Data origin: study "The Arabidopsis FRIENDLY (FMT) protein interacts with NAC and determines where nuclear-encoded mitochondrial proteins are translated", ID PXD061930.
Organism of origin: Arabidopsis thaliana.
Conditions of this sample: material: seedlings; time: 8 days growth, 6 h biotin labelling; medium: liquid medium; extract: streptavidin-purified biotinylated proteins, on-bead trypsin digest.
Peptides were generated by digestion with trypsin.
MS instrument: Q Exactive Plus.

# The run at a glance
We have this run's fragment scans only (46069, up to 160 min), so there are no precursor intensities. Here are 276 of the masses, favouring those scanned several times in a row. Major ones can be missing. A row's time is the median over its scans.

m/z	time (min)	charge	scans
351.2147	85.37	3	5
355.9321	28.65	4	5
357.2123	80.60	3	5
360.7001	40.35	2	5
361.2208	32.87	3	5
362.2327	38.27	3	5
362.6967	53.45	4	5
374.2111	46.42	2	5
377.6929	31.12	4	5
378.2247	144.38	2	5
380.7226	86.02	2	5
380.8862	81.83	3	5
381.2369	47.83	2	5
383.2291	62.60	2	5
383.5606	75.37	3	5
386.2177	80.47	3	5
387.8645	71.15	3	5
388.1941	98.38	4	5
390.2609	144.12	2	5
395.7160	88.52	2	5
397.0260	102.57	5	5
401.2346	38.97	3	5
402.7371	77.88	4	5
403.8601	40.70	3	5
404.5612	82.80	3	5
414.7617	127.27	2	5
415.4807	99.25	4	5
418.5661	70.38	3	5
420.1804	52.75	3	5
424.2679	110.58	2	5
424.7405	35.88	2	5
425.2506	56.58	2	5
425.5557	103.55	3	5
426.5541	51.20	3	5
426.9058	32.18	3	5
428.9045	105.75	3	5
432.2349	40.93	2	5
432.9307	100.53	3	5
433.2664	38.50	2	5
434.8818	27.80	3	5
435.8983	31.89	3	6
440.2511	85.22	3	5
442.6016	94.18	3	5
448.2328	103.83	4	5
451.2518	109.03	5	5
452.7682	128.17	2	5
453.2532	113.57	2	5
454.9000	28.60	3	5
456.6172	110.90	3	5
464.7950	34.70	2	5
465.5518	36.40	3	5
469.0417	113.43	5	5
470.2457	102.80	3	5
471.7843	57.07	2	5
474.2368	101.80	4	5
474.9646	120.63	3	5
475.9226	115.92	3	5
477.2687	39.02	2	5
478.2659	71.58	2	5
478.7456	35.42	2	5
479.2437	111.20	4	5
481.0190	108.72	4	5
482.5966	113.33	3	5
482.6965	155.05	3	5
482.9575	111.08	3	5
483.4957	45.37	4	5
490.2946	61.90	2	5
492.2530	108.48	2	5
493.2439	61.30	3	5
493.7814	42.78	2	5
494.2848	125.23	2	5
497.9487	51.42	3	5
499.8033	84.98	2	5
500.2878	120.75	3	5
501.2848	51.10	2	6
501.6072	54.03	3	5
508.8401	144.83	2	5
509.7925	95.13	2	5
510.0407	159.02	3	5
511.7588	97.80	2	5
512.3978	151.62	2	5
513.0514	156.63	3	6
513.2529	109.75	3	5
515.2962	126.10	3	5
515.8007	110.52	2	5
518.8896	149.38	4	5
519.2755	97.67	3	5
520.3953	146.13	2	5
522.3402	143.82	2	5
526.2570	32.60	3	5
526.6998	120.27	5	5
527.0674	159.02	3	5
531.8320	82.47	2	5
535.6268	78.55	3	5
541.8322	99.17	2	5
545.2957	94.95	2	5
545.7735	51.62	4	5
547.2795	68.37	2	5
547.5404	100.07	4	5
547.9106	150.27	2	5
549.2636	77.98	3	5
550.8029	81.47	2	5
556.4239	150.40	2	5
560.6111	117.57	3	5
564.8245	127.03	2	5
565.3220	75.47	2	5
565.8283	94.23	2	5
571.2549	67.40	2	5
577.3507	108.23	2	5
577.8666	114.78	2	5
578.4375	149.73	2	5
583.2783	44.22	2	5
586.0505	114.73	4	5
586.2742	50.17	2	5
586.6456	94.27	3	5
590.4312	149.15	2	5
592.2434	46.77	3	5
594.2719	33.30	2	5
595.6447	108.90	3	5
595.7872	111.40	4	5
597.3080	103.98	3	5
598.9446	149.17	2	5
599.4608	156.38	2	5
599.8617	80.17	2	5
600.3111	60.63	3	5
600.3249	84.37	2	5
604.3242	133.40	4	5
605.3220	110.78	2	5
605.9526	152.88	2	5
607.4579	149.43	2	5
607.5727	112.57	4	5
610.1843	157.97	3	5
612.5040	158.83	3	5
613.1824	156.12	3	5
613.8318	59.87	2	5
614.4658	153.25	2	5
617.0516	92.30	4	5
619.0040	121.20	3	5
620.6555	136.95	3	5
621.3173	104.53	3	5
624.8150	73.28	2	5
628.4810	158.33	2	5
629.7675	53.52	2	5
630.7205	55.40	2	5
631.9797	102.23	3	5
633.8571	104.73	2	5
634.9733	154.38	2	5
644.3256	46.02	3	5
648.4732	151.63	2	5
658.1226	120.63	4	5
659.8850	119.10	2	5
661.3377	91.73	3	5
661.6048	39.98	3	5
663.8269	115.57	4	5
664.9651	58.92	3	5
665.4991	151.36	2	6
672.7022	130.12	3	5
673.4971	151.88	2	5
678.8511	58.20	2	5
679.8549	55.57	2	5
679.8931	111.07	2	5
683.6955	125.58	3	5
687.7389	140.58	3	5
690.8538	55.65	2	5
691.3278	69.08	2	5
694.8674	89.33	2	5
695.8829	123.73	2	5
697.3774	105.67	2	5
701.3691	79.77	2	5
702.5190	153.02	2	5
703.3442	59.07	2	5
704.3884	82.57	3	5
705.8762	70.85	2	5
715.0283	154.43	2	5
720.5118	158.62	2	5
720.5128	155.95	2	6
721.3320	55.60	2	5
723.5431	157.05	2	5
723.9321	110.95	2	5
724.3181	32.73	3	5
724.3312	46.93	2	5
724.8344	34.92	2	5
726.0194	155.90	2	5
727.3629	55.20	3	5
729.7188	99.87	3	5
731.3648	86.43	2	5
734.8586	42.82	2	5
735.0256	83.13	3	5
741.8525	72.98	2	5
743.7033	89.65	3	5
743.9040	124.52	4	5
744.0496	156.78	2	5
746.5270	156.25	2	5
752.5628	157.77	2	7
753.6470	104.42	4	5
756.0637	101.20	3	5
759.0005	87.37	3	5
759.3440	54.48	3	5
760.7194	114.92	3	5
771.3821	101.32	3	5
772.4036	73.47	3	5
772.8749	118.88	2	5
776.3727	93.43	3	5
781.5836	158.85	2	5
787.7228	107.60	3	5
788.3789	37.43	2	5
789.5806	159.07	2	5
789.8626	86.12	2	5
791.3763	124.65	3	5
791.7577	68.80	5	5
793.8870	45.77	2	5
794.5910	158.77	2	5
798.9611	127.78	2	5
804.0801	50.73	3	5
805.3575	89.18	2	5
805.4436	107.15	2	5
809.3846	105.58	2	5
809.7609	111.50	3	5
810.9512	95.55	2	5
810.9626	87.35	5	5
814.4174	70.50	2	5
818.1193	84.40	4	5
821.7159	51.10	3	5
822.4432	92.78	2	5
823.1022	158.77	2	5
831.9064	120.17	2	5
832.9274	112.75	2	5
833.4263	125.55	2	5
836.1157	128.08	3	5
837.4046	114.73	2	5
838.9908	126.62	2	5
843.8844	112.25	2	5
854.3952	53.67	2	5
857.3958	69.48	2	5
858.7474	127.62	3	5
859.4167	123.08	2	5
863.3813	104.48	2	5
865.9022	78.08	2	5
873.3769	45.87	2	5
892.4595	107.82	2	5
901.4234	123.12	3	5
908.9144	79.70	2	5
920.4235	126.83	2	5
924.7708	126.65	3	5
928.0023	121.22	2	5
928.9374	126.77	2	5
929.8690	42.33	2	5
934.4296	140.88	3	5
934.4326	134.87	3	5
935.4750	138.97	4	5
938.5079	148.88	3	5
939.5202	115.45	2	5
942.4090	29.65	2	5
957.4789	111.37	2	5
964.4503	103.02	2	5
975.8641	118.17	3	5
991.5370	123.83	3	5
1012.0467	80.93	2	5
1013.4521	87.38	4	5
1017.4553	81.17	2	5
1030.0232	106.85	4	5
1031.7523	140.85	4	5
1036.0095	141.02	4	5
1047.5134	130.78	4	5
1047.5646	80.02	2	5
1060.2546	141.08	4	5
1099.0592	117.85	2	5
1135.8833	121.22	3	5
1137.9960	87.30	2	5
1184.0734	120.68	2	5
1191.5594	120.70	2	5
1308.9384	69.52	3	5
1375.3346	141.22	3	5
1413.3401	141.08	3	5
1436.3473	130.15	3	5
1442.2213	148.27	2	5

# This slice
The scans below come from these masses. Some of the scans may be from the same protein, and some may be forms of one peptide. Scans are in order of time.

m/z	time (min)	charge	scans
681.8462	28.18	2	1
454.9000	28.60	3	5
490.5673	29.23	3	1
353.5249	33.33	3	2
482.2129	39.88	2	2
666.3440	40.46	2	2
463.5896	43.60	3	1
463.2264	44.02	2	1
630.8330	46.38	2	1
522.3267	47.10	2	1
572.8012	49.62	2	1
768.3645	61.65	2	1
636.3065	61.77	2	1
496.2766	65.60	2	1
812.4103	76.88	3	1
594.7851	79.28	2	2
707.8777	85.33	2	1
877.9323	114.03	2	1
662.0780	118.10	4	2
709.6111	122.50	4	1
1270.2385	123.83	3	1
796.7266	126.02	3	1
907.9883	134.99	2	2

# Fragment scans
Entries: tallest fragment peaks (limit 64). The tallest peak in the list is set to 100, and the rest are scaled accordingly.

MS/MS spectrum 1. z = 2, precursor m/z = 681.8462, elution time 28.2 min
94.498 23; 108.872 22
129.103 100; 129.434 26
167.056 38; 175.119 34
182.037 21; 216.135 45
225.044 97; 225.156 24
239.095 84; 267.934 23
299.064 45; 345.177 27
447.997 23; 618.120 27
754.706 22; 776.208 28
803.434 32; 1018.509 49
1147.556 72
Assignment: SKESQEEEIKR
How sure: 90%
Not ruled out: none
Protein: Protein WVD2-like 4 (WDL4, Q9SJ62)
Matched peaks: y1 175.119 | b2 216.135 | b3 345.177 | y6 803.434 | y8 1018.509 | y9 1147.556

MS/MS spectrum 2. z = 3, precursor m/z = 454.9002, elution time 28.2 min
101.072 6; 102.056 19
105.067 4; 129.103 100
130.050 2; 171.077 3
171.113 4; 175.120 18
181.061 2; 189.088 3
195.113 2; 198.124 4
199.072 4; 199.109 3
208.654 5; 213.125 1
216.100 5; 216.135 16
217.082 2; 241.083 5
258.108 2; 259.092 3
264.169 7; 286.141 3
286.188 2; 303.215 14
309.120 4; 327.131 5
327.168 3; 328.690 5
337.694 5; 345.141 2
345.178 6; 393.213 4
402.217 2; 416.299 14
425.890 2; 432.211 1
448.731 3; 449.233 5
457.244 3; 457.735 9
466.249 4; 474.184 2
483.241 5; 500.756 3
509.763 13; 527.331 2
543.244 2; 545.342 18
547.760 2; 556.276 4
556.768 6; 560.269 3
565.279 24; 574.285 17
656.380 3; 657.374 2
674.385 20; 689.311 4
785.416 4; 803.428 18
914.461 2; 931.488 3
Same neutral mass as scan 1, at another charge and at about the same time. Recurring here: scan 1's b2, b3, y1 and y6.
Assignment: SKESQEEEIKR
How sure: 99%
Not ruled out: none
Protein: Protein WVD2-like 4 (WDL4, Q9SJ62)
Matched peaks: immonium Q 101.072 | immonium E 102.056 | y1 175.120 | int(ES-CO) 189.088 | b2-H2O 198.124 | int(ES-H2O) 199.072 | b2-NH3 199.109 | y3++ 208.654 | int(SQ) 216.100 | b2 216.135 | int(ES) 217.082 | int(EE-H2O) 241.083 | int(QE) 258.108 | int(EE) 259.092 | y4-H2O++ 264.169 | y2-NH3 286.188 | y2 303.215 | int(ESQ-H2O) 327.131 | b3-H2O 327.168 | y5-H2O++ 328.690 | y5++ 337.694 | int(ESQ) 345.141 | b3 345.178 | y6-H2O++ 393.213 | y6++ 402.217 | y3 416.299 | y10+++ 425.890 | b4 432.211 | y7-H2O++ 457.244 | y7-NH3++ 457.735 | y7++ 466.249 | int(ESQE) 474.184 | y8-H2O++ 500.756 | y8++ 509.763 | y4-H2O 527.331 | b5-NH3 543.244 | y4 545.342 | b5 560.269 | y9-H2O++ 565.279 | y9++ 574.285 | y5-H2O 656.380 | y5 674.385 | b6 689.311 | y6-H2O 785.416 | y6 803.428 | y7-NH3 914.461 | y7 931.488

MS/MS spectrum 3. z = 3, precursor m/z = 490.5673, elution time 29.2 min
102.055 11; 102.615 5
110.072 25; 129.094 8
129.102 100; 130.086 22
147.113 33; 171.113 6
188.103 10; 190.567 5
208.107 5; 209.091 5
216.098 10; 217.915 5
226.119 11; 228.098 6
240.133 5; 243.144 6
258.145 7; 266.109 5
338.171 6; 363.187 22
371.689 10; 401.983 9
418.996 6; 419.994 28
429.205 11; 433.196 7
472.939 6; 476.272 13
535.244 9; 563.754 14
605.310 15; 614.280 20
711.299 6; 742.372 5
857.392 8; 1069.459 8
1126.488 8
Assignment: KNTGPDDHEISEK
How sure: 99%
Not ruled out: none
Protein: Acetyl-CoA carboxylase 2 (ACC2, F4I1L3)
Matched peaks: immonium E 102.055 | immonium H 110.072 | y1-H2O 129.102 | y1-NH3 130.086 | y1 147.113 | int(NT-CO) 188.103 | int(NT) 216.098 | b2-NH3 226.119 | b2 243.144 | y2-H2O 258.145 | y3 363.187 | y6++ 371.689 | y7++ 429.205 | b8++ 433.196 | y4 476.272 | y9++ 535.244 | y10++ 563.754 | y5 605.310 | y11++ 614.280 | b7-NH3 711.299 | y6 742.372 | y7 857.392 | y9 1069.459 | y10 1126.488

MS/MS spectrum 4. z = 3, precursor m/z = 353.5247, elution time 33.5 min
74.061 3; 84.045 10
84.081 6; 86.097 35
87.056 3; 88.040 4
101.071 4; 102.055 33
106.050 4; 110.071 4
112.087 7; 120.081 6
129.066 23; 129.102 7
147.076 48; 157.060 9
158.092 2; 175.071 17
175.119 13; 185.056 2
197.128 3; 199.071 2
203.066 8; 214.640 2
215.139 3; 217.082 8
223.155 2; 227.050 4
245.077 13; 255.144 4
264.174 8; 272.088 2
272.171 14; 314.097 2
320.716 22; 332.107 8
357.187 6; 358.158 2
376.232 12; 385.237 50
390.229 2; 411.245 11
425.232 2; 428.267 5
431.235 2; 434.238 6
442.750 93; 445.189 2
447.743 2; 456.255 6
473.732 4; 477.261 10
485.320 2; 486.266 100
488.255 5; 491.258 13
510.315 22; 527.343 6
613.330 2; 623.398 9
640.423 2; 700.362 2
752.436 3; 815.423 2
Assignment: SSDEIVRPR
How sure: 99%
Not ruled out: none
Protein: Ubiquitin carboxyl-terminal hydrolase 14 (UBP14, Q8L6Y1)
Matched peaks: immonium E-H2O 84.045 | immonium L/I 86.097 | immonium D 88.040 | immonium E 102.055 | immonium R-NH3 112.087 | a2 147.076 | b2-H2O 157.060 | y1-NH3 158.092 | b2 175.071 | y1 175.119 | int(SD-H2O) 185.056 | int(SD) 203.066 | y3++ 214.640 | int(DE-CO) 217.082 | int(DE) 245.077 | y2-NH3 255.144 | y4++ 264.174 | b3-H2O 272.088 | y2 272.171 | int(SDE-H2O) 314.097 | y5++ 320.716 | int(SDE) 332.107 | int(DEI) 358.158 | y6-H2O++ 376.232 | y6++ 385.237 | y3-NH3 411.245 | y7-NH3++ 434.238 | y7++ 442.750 | int(SDEI) 445.189 | y8-H2O++ 477.261 | y8++ 486.266 | y4-NH3 510.315 | y4 527.343 | y5-NH3 623.398 | y5 640.423 | y6-NH3 752.436

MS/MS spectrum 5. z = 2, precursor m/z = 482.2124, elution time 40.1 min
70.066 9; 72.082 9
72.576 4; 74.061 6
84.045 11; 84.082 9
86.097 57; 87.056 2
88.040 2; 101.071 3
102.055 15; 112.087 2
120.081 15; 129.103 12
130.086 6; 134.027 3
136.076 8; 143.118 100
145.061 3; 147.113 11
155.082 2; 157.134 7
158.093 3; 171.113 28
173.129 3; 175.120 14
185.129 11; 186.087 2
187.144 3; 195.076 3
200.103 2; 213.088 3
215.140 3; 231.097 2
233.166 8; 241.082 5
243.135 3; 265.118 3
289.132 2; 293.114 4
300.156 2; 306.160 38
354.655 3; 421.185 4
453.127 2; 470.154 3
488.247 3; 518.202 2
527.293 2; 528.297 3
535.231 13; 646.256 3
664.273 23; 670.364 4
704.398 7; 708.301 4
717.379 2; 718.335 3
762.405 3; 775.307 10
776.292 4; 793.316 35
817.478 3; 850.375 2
Assignment: GLEENDMR
How sure: 99%
Not ruled out: none
Protein: Ubiquitin carboxyl-terminal hydrolase 14 (UBP14, Q8L6Y1)
Matched peaks: immonium E-H2O 84.045 | immonium L/I 86.097 | immonium N 87.056 | immonium D 88.040 | immonium E 102.055 | immonium R-NH3 112.087 | a2 143.118 | y1-NH3 158.093 | b2 171.113 | y1 175.120 | int(LE-CO) 215.140 | int(LE) 243.135 | y2-NH3 289.132 | b3 300.156 | y2 306.160 | y3 421.185 | y4-NH3 518.202 | y4 535.231 | y5-H2O 646.256 | y5 664.273 | y6-H2O 775.307 | y6-NH3 776.292 | y6 793.316

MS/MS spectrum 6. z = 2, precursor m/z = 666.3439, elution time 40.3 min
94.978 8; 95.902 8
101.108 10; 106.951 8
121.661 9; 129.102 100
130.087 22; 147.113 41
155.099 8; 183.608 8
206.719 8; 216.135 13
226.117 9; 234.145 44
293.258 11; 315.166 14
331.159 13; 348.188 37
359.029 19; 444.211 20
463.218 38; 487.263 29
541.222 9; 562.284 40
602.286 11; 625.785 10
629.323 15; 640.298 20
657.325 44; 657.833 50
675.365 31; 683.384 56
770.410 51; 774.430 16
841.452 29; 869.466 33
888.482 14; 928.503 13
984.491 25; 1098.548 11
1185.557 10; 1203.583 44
Assignment: KGEENVIVDNSK
How sure: 99%
Not ruled out: none
Protein: Protein WVD2-like 4 (WDL4, Q9SJ62)
Matched peaks: a1 101.108 | y1-H2O 129.102 | y1-NH3 130.087 | y1 147.113 | y2-H2O 216.135 | y2 234.145 | b3 315.166 | y3-NH3 331.159 | y3 348.188 | b4 444.211 | y4 463.218 | b5-NH3 541.222 | y5 562.284 | y11++ 602.286 | a6 629.323 | b6-NH3 640.298 | b6 657.325 | p-NH3++ 657.833 | y6 675.365 | b7 770.410 | y7 774.430 | b8 869.466 | y8 888.482 | b9 984.491 | b10 1098.548 | b11 1185.557 | y11 1203.583

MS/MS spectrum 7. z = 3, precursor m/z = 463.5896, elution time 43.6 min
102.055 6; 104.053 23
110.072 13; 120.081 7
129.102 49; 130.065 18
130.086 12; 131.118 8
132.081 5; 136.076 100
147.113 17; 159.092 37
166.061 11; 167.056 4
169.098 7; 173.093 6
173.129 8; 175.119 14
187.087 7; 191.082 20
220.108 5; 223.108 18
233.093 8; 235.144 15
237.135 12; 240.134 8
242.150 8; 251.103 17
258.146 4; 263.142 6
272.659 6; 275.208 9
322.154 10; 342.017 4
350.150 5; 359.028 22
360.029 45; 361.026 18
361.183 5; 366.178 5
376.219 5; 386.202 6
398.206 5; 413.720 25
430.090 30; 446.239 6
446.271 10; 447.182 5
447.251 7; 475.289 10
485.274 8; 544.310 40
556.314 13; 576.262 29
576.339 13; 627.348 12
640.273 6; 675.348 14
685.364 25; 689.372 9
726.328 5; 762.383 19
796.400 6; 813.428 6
Assignment: KEQVAAWTAEKK
How sure: 99%
Not ruled out: none
Protein: Ubiquitin carboxyl-terminal hydrolase 14 (UBP14, Q8L6Y1)
Matched peaks: immonium E 102.055 | y1-H2O 129.102 | y1-NH3 130.086 | y1 147.113 | immonium W 159.092 | b2-H2O 240.134 | b2 258.146 | y2 275.208 | b3 386.202 | b7-H2O++ 398.206 | y4 475.289 | b4 485.274 | b5 556.314 | y5 576.339 | b6 627.348 | b7-NH3 796.400 | b7 813.428
Looks chimeric with: YSMPATQK (2+, m/z 463.23): b2 251.103 | y3 376.219 | y5 544.310 | y6 675.348 | y7 762.383

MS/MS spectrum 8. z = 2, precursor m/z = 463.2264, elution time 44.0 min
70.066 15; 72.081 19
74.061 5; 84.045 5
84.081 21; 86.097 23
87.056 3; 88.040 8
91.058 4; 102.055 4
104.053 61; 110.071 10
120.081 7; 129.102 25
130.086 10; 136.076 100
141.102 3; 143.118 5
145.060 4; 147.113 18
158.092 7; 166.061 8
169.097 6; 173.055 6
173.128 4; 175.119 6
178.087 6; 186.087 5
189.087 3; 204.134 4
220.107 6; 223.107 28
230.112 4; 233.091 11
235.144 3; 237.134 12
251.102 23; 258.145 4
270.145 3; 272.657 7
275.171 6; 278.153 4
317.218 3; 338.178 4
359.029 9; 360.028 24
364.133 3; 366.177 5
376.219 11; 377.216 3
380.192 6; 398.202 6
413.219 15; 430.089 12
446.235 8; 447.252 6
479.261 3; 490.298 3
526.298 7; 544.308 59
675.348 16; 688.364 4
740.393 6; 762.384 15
Assignment: YSMPATQK
How sure: 99%
Not ruled out: none
Protein: Ubiquitin carboxyl-terminal hydrolase 14 (UBP14, Q8L6Y1)
Matched peaks: immonium P 70.066 | immonium T 74.061 | immonium Q-NH3 84.045 | immonium K-NH3 84.081 | immonium M 104.053 | y1-H2O 129.102 | y1-NH3 130.086 | immonium Y 136.076 | int(PA-CO) 141.102 | y1 147.113 | int(PA) 169.097 | a2 223.107 | int(TQ) 230.112 | b2-H2O 233.091 | b2 251.102 | y2-NH3 258.145 | int(PAT) 270.145 | y5++ 272.657 | y2 275.171 | y6++ 338.178 | b3-H2O 364.133 | y3 376.219 | int(PATQ) 398.202 | y4 447.252 | y5-H2O 526.298 | y5 544.308 | y6 675.348 | y7 762.384

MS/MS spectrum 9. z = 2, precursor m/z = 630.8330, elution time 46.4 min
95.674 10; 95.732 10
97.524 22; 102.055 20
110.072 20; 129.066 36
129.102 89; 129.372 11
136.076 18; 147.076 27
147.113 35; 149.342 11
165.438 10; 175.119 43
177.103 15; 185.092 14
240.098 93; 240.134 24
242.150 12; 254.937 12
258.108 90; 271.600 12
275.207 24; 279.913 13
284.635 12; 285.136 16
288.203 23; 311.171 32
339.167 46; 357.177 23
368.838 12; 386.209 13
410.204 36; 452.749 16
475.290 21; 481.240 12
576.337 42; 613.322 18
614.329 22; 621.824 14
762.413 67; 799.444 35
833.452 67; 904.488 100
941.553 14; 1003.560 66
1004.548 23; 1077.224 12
Against scan 7, the neutral mass is about 128.10 Da lighter. Recurring here: that scan's y1, y2, y4 and y5. Shifted by that mass: scan 7's b3 to 258.108 (b2 here), b4 to 357.177 (b3 here).
Assignment: EQVAAWTAEKK
How sure: 99%
Not ruled out: none
Protein: Ubiquitin carboxyl-terminal hydrolase 14 (UBP14, Q8L6Y1)
Matched peaks: a1 102.055 | y1-H2O 129.102 | y1 147.113 | b2-H2O 240.098 | int(VAA) 242.150 | b2 258.108 | y2 275.207 | b3-H2O 339.167 | b3 357.177 | b4-H2O 410.204 | y8++ 452.749 | y4 475.290 | b5-H2O 481.240 | y5 576.337 | p-H2O++ 621.824 | y6 762.413 | y7 833.452 | y8 904.488 | y9 1003.560

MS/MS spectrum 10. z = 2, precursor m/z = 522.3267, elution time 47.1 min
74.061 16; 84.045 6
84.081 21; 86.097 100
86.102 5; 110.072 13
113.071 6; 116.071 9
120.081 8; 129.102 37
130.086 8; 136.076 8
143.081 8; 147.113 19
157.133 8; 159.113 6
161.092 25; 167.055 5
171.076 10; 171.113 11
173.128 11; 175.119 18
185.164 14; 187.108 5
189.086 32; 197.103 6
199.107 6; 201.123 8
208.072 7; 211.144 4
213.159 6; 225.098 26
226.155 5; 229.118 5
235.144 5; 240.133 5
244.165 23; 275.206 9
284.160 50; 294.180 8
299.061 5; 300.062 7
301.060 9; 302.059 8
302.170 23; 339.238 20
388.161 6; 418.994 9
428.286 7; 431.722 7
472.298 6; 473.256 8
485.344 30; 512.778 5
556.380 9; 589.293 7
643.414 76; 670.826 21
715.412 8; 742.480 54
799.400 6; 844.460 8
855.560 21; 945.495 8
Assignment: TSLVSAPLKK
How sure: 99%
Not ruled out: none
Protein: Protein WVD2-like 4 (WDL4, Q9SJ62)
Matched peaks: a1 74.061 | immonium K-NH3 84.081 | immonium L/I 86.097 | y1-H2O 129.102 | y1-NH3 130.086 | y1 147.113 | int(VS-CO) 159.113 | a2 161.092 | b2-H2O 171.076 | int(SL-CO) 173.128 | int(LV-CO) 185.164 | int(VS) 187.108 | b2 189.086 | int(SL) 201.123 | int(PL) 211.144 | int(LV) 213.159 | y2 275.206 | b3-H2O 284.160 | b3 302.170 | int(PLK) 339.238 | y8++ 428.286 | y4 485.344 | y5 556.380 | y6 643.414 | y7 742.480 | y8 855.560

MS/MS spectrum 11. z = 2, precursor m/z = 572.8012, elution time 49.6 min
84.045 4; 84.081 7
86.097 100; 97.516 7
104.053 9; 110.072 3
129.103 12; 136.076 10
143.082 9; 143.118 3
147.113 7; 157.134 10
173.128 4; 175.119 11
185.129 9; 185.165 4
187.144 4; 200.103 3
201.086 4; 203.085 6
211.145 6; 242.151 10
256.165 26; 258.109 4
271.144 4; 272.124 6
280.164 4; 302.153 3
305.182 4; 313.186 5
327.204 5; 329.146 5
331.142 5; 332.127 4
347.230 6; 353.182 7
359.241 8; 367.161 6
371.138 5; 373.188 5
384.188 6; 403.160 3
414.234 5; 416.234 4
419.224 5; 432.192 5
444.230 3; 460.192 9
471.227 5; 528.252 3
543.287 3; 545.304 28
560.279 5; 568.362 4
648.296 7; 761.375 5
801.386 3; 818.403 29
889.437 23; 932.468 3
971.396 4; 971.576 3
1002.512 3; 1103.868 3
Assignment: AAIAGINDNTGK
How sure: 99%
Not ruled out: none
Protein: Acetyl-CoA carboxylase 2 (ACC2, F4I1L3)
Matched peaks: immonium K-NH3 84.081 | immonium L/I 86.097 | y1-H2O 129.103 | b2 143.082 | y1 147.113 | int(AI-CO) 157.134 | int(AI) 185.129 | int(IAG) 242.151 | b3 256.165 | y3 305.182 | int(AIAG) 313.186 | b4 327.204 | y4 419.224 | y6 648.296 | y7 761.375 | y8 818.403 | y9 889.437 | y10 1002.512

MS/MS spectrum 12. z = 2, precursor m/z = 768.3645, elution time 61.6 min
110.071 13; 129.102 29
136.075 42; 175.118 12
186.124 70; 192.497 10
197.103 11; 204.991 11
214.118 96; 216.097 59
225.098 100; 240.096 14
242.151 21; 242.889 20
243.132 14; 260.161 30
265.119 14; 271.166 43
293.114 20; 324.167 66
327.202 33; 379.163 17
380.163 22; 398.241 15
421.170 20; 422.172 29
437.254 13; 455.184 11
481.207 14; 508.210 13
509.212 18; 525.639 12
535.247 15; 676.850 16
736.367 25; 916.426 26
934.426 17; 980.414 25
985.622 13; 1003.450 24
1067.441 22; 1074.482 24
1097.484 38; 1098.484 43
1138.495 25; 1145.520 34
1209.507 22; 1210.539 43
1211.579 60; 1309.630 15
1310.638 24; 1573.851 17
Assignment: NVIAASHAEFSSM(ox)R
How sure: 90%
Not ruled out: none
Protein: Ubiquitin carboxyl-terminal hydrolase 14 (UBP14, Q8L6Y1)
Matched peaks: immonium H 110.071 | y1 175.118 | a2 186.124 | b2 214.118 | b3 327.202 | b4 398.241 | p-CH4SO++ 736.367 | y8-CH4SO 916.426 | y8 980.414 | y9-CH4SO 1003.450 | y9 1067.441 | y10 1138.495

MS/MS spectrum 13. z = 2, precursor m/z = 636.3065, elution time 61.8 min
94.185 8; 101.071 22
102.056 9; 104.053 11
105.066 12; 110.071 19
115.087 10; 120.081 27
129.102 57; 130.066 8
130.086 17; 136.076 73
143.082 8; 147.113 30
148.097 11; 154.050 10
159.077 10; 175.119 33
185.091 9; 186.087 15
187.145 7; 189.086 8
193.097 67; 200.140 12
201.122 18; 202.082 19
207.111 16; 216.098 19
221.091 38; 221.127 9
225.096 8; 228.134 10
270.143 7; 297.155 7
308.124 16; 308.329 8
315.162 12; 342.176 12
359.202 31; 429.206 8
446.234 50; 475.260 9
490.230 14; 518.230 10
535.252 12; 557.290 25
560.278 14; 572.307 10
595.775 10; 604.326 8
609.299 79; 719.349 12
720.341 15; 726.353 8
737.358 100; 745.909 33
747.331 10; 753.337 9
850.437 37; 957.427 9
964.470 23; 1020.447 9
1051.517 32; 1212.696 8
Assignment: GYSNIQYSPSR
How sure: 99%
Not ruled out: none
Protein: Acetyl-CoA carboxylase 2 (ACC2, F4I1L3)
Matched peaks: immonium Q 101.071 | immonium Y 136.076 | y1 175.119 | int(SP) 185.091 | a2 193.097 | int(NI-CO) 200.140 | int(SN) 202.082 | b2 221.091 | int(NI) 228.134 | b3 308.124 | y3-NH3 342.176 | y3 359.202 | y4-NH3 429.206 | y4 446.234 | b5-NH3 518.230 | b5 535.252 | y5 609.299 | y6-H2O 719.349 | y6-NH3 720.341 | y6 737.358 | y7 850.437 | y8 964.470 | y9 1051.517

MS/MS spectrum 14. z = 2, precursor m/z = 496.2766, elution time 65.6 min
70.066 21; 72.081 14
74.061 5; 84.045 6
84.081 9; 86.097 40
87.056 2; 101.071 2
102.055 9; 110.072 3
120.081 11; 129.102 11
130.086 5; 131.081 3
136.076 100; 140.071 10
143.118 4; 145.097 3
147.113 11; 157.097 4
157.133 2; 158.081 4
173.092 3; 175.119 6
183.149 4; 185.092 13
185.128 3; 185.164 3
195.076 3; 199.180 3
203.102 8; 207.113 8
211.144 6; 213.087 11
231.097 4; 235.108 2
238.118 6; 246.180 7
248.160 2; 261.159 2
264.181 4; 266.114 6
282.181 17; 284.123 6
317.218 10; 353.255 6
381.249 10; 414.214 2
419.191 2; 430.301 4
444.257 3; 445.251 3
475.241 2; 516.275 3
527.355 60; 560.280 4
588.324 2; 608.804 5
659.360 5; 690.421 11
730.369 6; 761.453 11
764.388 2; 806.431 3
Assignment: ETAYPLAVK
How sure: 99%
Not ruled out: none
Protein: Ubiquitin carboxyl-terminal hydrolase 14 (UBP14, Q8L6Y1)
Matched peaks: immonium P 70.066 | immonium V 72.081 | immonium T 74.061 | immonium E-H2O 84.045 | immonium K-NH3 84.081 | immonium L/I 86.097 | a1 102.055 | y1-H2O 129.102 | y1-NH3 130.086 | immonium Y 136.076 | int(TA-CO) 145.097 | y1 147.113 | int(LA-CO) 157.133 | int(TA) 173.092 | int(PL-CO) 183.149 | int(LA) 185.128 | a2 203.102 | int(AY-CO) 207.113 | int(PL) 211.144 | b2-H2O 213.087 | b2 231.097 | int(AY) 235.108 | y2 246.180 | y5++ 264.181 | int(PLA) 282.181 | b3-H2O 284.123 | y3 317.218 | int(PLAV) 381.249 | y4 430.301 | y5 527.355 | y6 690.421 | y7 761.453

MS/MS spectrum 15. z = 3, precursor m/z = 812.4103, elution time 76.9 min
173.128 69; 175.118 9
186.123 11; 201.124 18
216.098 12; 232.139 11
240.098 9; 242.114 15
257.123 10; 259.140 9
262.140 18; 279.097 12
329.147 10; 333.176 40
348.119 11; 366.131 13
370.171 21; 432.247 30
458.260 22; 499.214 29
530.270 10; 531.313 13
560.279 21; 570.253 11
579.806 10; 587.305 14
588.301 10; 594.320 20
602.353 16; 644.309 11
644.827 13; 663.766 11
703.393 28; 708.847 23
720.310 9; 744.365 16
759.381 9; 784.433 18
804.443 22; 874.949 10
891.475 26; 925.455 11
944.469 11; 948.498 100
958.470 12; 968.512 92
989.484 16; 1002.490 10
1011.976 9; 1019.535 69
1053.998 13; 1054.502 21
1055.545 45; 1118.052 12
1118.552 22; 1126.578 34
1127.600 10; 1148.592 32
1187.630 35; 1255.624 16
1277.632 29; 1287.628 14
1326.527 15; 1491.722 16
Assignment: SIKEETAGKDVEEAGSTTAVVADK
How sure: 99%
Not ruled out: none
Protein: Protein WVD2-like 4 (WDL4, Q9SJ62)
Matched peaks: a2 173.128 | int(GK) 186.123 | b2 201.124 | int(AGS) 216.098 | y2 262.140 | y3 333.176 | y4 432.247 | b4 458.260 | b10++ 530.270 | y5 531.313 | b11++ 579.806 | b5 587.305 | y6 602.353 | y7 703.393 | b13++ 708.847 | b14++ 744.365 | b7 759.381 | y8 804.443 | y9 891.475 | y10 948.498 | y20++ 989.484 | b20++ 1002.490 | y11 1019.535 | y21++ 1053.998 | y21++ M+1 1054.502 | y22++ 1118.052 | y22++ M+1 1118.552 | y12 1148.592 | y13 1277.632 | b12 1287.628 | y15 1491.722

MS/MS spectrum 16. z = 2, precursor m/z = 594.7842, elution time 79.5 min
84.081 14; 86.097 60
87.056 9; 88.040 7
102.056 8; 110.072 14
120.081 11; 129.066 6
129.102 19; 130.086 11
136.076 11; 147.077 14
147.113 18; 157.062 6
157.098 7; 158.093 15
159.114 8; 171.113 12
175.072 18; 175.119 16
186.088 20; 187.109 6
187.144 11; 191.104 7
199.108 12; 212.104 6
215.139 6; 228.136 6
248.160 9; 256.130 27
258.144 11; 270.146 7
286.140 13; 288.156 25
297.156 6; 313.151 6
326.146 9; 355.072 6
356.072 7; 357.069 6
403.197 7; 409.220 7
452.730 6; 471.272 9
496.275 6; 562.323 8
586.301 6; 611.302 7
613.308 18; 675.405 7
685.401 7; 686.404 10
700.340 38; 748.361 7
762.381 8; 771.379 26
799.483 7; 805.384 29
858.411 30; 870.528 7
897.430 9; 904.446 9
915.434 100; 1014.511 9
Assignment: SSVGSASGFSFR
How sure: 99%
Not ruled out: none
Protein: Protein WVD2-like 4 (WDL4, Q9SJ62)
Matched peaks: immonium F 120.081 | int(VG-CO) 129.102 | a2 147.077 | b2-H2O 157.062 | int(VG) 157.098 | y1-NH3 158.093 | int(SV-CO) 159.114 | b2 175.072 | y1 175.119 | int(SV) 187.109 | b3-H2O 256.130 | b4-H2O 313.151 | y3 409.220 | y5 613.308 | y6 700.340 | y7 771.379 | y8 858.411 | y9-H2O 897.430 | y9 915.434 | y10 1014.511

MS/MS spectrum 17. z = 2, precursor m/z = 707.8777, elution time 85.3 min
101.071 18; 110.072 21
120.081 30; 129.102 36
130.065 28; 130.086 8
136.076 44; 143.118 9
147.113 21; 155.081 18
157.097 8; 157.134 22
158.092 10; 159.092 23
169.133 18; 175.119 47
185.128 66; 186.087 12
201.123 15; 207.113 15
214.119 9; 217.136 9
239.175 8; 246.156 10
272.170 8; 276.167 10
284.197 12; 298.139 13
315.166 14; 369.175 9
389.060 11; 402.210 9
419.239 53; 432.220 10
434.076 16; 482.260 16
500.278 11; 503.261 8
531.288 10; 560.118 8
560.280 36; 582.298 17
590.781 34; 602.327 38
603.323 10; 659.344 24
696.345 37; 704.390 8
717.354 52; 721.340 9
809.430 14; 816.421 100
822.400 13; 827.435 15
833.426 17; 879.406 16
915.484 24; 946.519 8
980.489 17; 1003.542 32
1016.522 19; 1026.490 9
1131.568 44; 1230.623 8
Assignment: IAVDTVVN(deam)AVGAER
How sure: 99%
Not ruled out: none
Protein: Ubiquitin carboxyl-terminal hydrolase 14 (UBP14, Q8L6Y1)
Matched peaks: a2 157.134 | y1-NH3 158.092 | y1 175.119 | b2 185.128 | b3 284.197 | y4 432.220 | b5-H2O 482.260 | b5 500.278 | y5 531.288 | y6 602.327 | y7 717.354 | y8 816.421 | y9 915.484 | y11 1131.568 | y12 1230.623

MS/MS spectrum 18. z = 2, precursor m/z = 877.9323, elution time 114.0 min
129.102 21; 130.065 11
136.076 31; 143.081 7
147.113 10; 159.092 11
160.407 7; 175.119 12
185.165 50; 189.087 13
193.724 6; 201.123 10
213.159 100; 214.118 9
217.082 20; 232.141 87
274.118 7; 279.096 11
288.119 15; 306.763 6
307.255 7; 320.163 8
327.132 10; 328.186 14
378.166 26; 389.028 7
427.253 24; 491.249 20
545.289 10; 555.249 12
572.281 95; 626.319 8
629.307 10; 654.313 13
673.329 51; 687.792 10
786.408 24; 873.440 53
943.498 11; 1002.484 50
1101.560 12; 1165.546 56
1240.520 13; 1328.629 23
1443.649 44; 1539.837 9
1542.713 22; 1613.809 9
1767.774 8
Assignment: none found

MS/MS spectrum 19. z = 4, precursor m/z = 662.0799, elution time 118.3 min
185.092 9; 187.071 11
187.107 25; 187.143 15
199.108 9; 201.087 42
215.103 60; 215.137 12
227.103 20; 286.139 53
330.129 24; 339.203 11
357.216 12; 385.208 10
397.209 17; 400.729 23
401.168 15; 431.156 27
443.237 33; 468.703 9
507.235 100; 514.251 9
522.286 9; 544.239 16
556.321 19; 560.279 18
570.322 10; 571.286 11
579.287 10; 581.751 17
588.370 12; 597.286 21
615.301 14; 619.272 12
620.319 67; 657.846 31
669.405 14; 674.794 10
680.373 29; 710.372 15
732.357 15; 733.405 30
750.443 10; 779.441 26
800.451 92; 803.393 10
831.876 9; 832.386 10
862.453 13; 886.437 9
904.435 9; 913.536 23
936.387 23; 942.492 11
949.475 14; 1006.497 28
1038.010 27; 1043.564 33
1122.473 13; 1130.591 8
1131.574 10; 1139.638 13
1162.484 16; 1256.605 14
Assignment: VDAVWPGWGHASENPELPDALKEK
How sure: 90%
Not ruled out: none
Protein: Acetyl-CoA carboxylase 2 (ACC2, F4I1L3)
Matched peaks: a2 187.107 | b2 215.103 | b3 286.139 | a4 357.216 | b4 385.208 | int(LPDA) 397.209 | y7++ 400.729 | y10++ 570.322 | b5 571.286 | y5 588.370 | y7 800.451 | y8 913.536 | y19++ 1038.010 | y10 1139.638
Looks chimeric with: AEEALTISYGSELIGM(ox)QR (3+, m/z 661.99): b2 201.087 | b3 330.129 | b4 401.168 | y4 507.235 | b5 514.251 | b6 615.301 | y5 620.319 | y6 733.405 | y8 949.475 | y9 1006.497

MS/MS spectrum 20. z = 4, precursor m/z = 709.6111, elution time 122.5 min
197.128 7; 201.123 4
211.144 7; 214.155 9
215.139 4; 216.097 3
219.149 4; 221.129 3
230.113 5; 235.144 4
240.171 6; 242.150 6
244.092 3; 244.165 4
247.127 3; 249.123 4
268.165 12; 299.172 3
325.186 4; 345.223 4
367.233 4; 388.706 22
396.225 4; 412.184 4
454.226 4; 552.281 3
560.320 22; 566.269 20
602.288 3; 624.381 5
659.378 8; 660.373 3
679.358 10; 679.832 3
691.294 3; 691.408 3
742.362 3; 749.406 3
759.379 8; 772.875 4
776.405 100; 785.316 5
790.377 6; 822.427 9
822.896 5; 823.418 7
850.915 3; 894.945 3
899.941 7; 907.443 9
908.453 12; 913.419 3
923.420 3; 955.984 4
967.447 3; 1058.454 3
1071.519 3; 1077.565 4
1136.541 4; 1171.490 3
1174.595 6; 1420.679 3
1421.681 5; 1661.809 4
Assignment: no confident match

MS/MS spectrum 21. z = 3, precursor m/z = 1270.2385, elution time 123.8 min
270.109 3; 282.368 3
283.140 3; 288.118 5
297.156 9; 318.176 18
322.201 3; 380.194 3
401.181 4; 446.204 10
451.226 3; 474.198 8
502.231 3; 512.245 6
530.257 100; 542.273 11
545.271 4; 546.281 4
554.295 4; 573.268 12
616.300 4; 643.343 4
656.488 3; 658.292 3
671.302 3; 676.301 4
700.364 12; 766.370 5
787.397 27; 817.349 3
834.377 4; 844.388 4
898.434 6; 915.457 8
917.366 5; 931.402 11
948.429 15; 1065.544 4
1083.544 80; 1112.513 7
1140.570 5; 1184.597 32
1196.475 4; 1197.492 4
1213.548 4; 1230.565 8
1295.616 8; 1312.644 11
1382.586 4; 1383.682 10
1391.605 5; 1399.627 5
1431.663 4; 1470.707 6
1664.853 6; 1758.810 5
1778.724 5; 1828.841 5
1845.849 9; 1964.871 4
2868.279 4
Assignment: ATDWVFNNPNASVSDMDVSSSNSAQTPAQSGLPDGGGK
How sure: 99%
Not ruled out: none
Protein: Ubiquitin carboxyl-terminal hydrolase 14 (UBP14, Q8L6Y1)
Matched peaks: b3-H2O 270.109 | int(PNA) 283.140 | b3 288.118 | int(PAQ) 297.156 | y4 318.176 | int(DWV) 401.181 | a4 446.204 | b4 474.198 | int(TDWV) 502.231 | y6-H2O 512.245 | y6 530.257 | y12++ 542.273 | a5 545.271 | int(PAQSGL) 554.295 | b5 573.268 | y7 643.343 | y8 700.364 | y9 787.397 | b7-NH3 817.349 | b7 834.377 | y10-NH3 898.434 | y10 915.457 | b8-NH3 931.402 | b8 948.429 | y12-H2O 1065.544 | y12 1083.544 | y13 1184.597 | b11-NH3 1213.548 | b11 1230.565 | y14-NH3 1295.616 | y14 1312.644 | y15 1383.682 | b13-NH3 1399.627 | y16 1470.707 | y19 1758.810 | y20-NH3 1828.841 | y20 1845.849

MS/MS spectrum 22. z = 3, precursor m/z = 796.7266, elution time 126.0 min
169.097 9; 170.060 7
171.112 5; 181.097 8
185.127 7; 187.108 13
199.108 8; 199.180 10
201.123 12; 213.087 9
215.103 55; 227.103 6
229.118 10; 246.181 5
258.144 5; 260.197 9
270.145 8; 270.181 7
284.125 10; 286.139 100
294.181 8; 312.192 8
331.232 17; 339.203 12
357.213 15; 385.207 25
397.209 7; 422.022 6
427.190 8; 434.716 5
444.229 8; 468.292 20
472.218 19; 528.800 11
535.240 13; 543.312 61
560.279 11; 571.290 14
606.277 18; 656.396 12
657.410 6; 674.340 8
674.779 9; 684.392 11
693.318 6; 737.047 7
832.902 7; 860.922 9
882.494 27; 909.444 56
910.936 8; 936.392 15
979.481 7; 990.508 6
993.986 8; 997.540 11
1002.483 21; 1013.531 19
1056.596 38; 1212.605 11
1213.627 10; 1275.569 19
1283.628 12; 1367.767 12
Against scan 19, the neutral mass is about 257.13 Da lighter. Shared peaks include that scan's b2, b3, b4 and b5. Moved by the same mass, divided by the ion's charge: that scan's y5 to 331.232 (y3 here), y7 to 543.312 (y5 here), y8 to 656.396 (y6 here), y10 to 882.494 (y8 here), y19++ to 909.444 (y17++ here).
Assignment: VDAVWPGWGHASENPELPDALK
How sure: 99%
Not ruled out: none
Protein: Acetyl-CoA carboxylase 2 (ACC2, F4I1L3)
Matched peaks: int(AV) 171.112 | int(AL) 185.127 | a2 187.108 | int(PE-CO) 199.108 | int(PD) 213.087 | b2 215.103 | int(PE) 227.103 | a3 258.144 | y2 260.197 | int(PDA) 284.125 | b3 286.139 | y3 331.232 | a4 357.213 | b4 385.207 | int(LPDA) 397.209 | int(DAVW) 472.218 | int(PGWGH) 535.240 | y5 543.312 | b5 571.290 | int(PGWGHA) 606.277 | y6 656.396 | y16++ 860.922 | y8 882.494 | y17++ 909.444 | y18++ 1002.483 | y11 1212.605

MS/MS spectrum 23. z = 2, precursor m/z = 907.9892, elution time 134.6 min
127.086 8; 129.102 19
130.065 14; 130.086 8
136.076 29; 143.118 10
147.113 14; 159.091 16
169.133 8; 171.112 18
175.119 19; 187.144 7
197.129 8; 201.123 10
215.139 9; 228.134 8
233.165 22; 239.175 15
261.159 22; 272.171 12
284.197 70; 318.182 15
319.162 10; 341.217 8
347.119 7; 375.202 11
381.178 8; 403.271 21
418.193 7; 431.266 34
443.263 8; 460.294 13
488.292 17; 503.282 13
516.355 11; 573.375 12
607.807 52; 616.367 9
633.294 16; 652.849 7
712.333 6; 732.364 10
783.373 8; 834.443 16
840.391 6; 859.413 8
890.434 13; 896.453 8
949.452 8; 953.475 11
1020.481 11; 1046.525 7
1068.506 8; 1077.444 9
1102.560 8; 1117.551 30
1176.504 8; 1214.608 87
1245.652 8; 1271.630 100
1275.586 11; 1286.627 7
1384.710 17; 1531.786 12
Assignment: GIIFLGPPADSMIALGDK
How sure: 99%
Not ruled out: none
Protein: Acetyl-CoA carboxylase 2 (ACC2, F4I1L3)
Matched peaks: y1-H2O 129.102 | y1-NH3 130.086 | a2 143.118 | y1 147.113 | b2 171.112 | int(IF-CO) 233.165 | int(IF) 261.159 | b3 284.197 | int(FLG) 318.182 | y3 319.162 | int(PPAD) 381.178 | a4 403.271 | b4 431.266 | y5 503.282 | y12++ 607.807 | y6 616.367 | y8 834.443 | y11 1117.551 | y12 1214.608 | y13 1271.630 | y14 1384.710 | y15 1531.786

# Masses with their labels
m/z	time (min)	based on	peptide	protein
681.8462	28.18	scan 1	SKESQEEEIKR	WDL4
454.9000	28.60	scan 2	SKESQEEEIKR	WDL4
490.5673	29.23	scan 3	KNTGPDDHEISEK	ACC2
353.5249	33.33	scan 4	SSDEIVRPR	UBP14
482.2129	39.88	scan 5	GLEENDMR	UBP14
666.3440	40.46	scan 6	KGEENVIVDNSK	WDL4
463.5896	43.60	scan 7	KEQVAAWTAEKK	UBP14
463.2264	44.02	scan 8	YSMPATQK	UBP14
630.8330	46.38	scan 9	EQVAAWTAEKK	UBP14
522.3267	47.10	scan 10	TSLVSAPLKK	WDL4
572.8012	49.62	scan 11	AAIAGINDNTGK	ACC2
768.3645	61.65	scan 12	NVIAASHAEFSSM(ox)R	UBP14
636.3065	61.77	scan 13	GYSNIQYSPSR	ACC2
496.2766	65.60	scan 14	ETAYPLAVK	UBP14
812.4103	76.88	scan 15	SIKEETAGKDVEEAGSTTAVVADK	WDL4
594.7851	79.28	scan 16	SSVGSASGFSFR	WDL4
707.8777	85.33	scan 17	IAVDTVVN(deam)AVGAER	UBP14
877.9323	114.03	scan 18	no label	-
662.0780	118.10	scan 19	VDAVWPGWGHASENPELPDALKEK	ACC2
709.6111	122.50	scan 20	no label	-
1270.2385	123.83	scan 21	ATDWVFNNPNASVSDMDVSSSNSAQTPAQSGLPDGGGK	UBP14
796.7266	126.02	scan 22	VDAVWPGWGHASENPELPDALK	ACC2
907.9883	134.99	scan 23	GIIFLGPPADSMIALGDK	ACC2

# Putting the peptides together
- Scans 1, 2, 6, 10, 15 and 16: 5 peptides of Protein WVD2-like 4 (WDL4, Q9SJ62). These scans cover residues 14-25, 147-156, 183-206, 238-249 and 282-292 of its 432 residues.
- Scans 3, 11, 13, 19, 22 and 23: 6 peptides of Acetyl-CoA carboxylase 2 (ACC2, F4I1L3). These scans cover residues 223-264, 1213-1225, 1377-1387 and 1953-1964 of its 2355 residues.
- Scans 4, 5, 7, 8, 9, 12, 14, 17 and 21: 9 peptides of Ubiquitin carboxyl-terminal hydrolase 14 (UBP14, Q8L6Y1). These scans cover residues 130-155, 220-228, 373-380, 399-412, 494-510 and 703-740 of its 797 residues.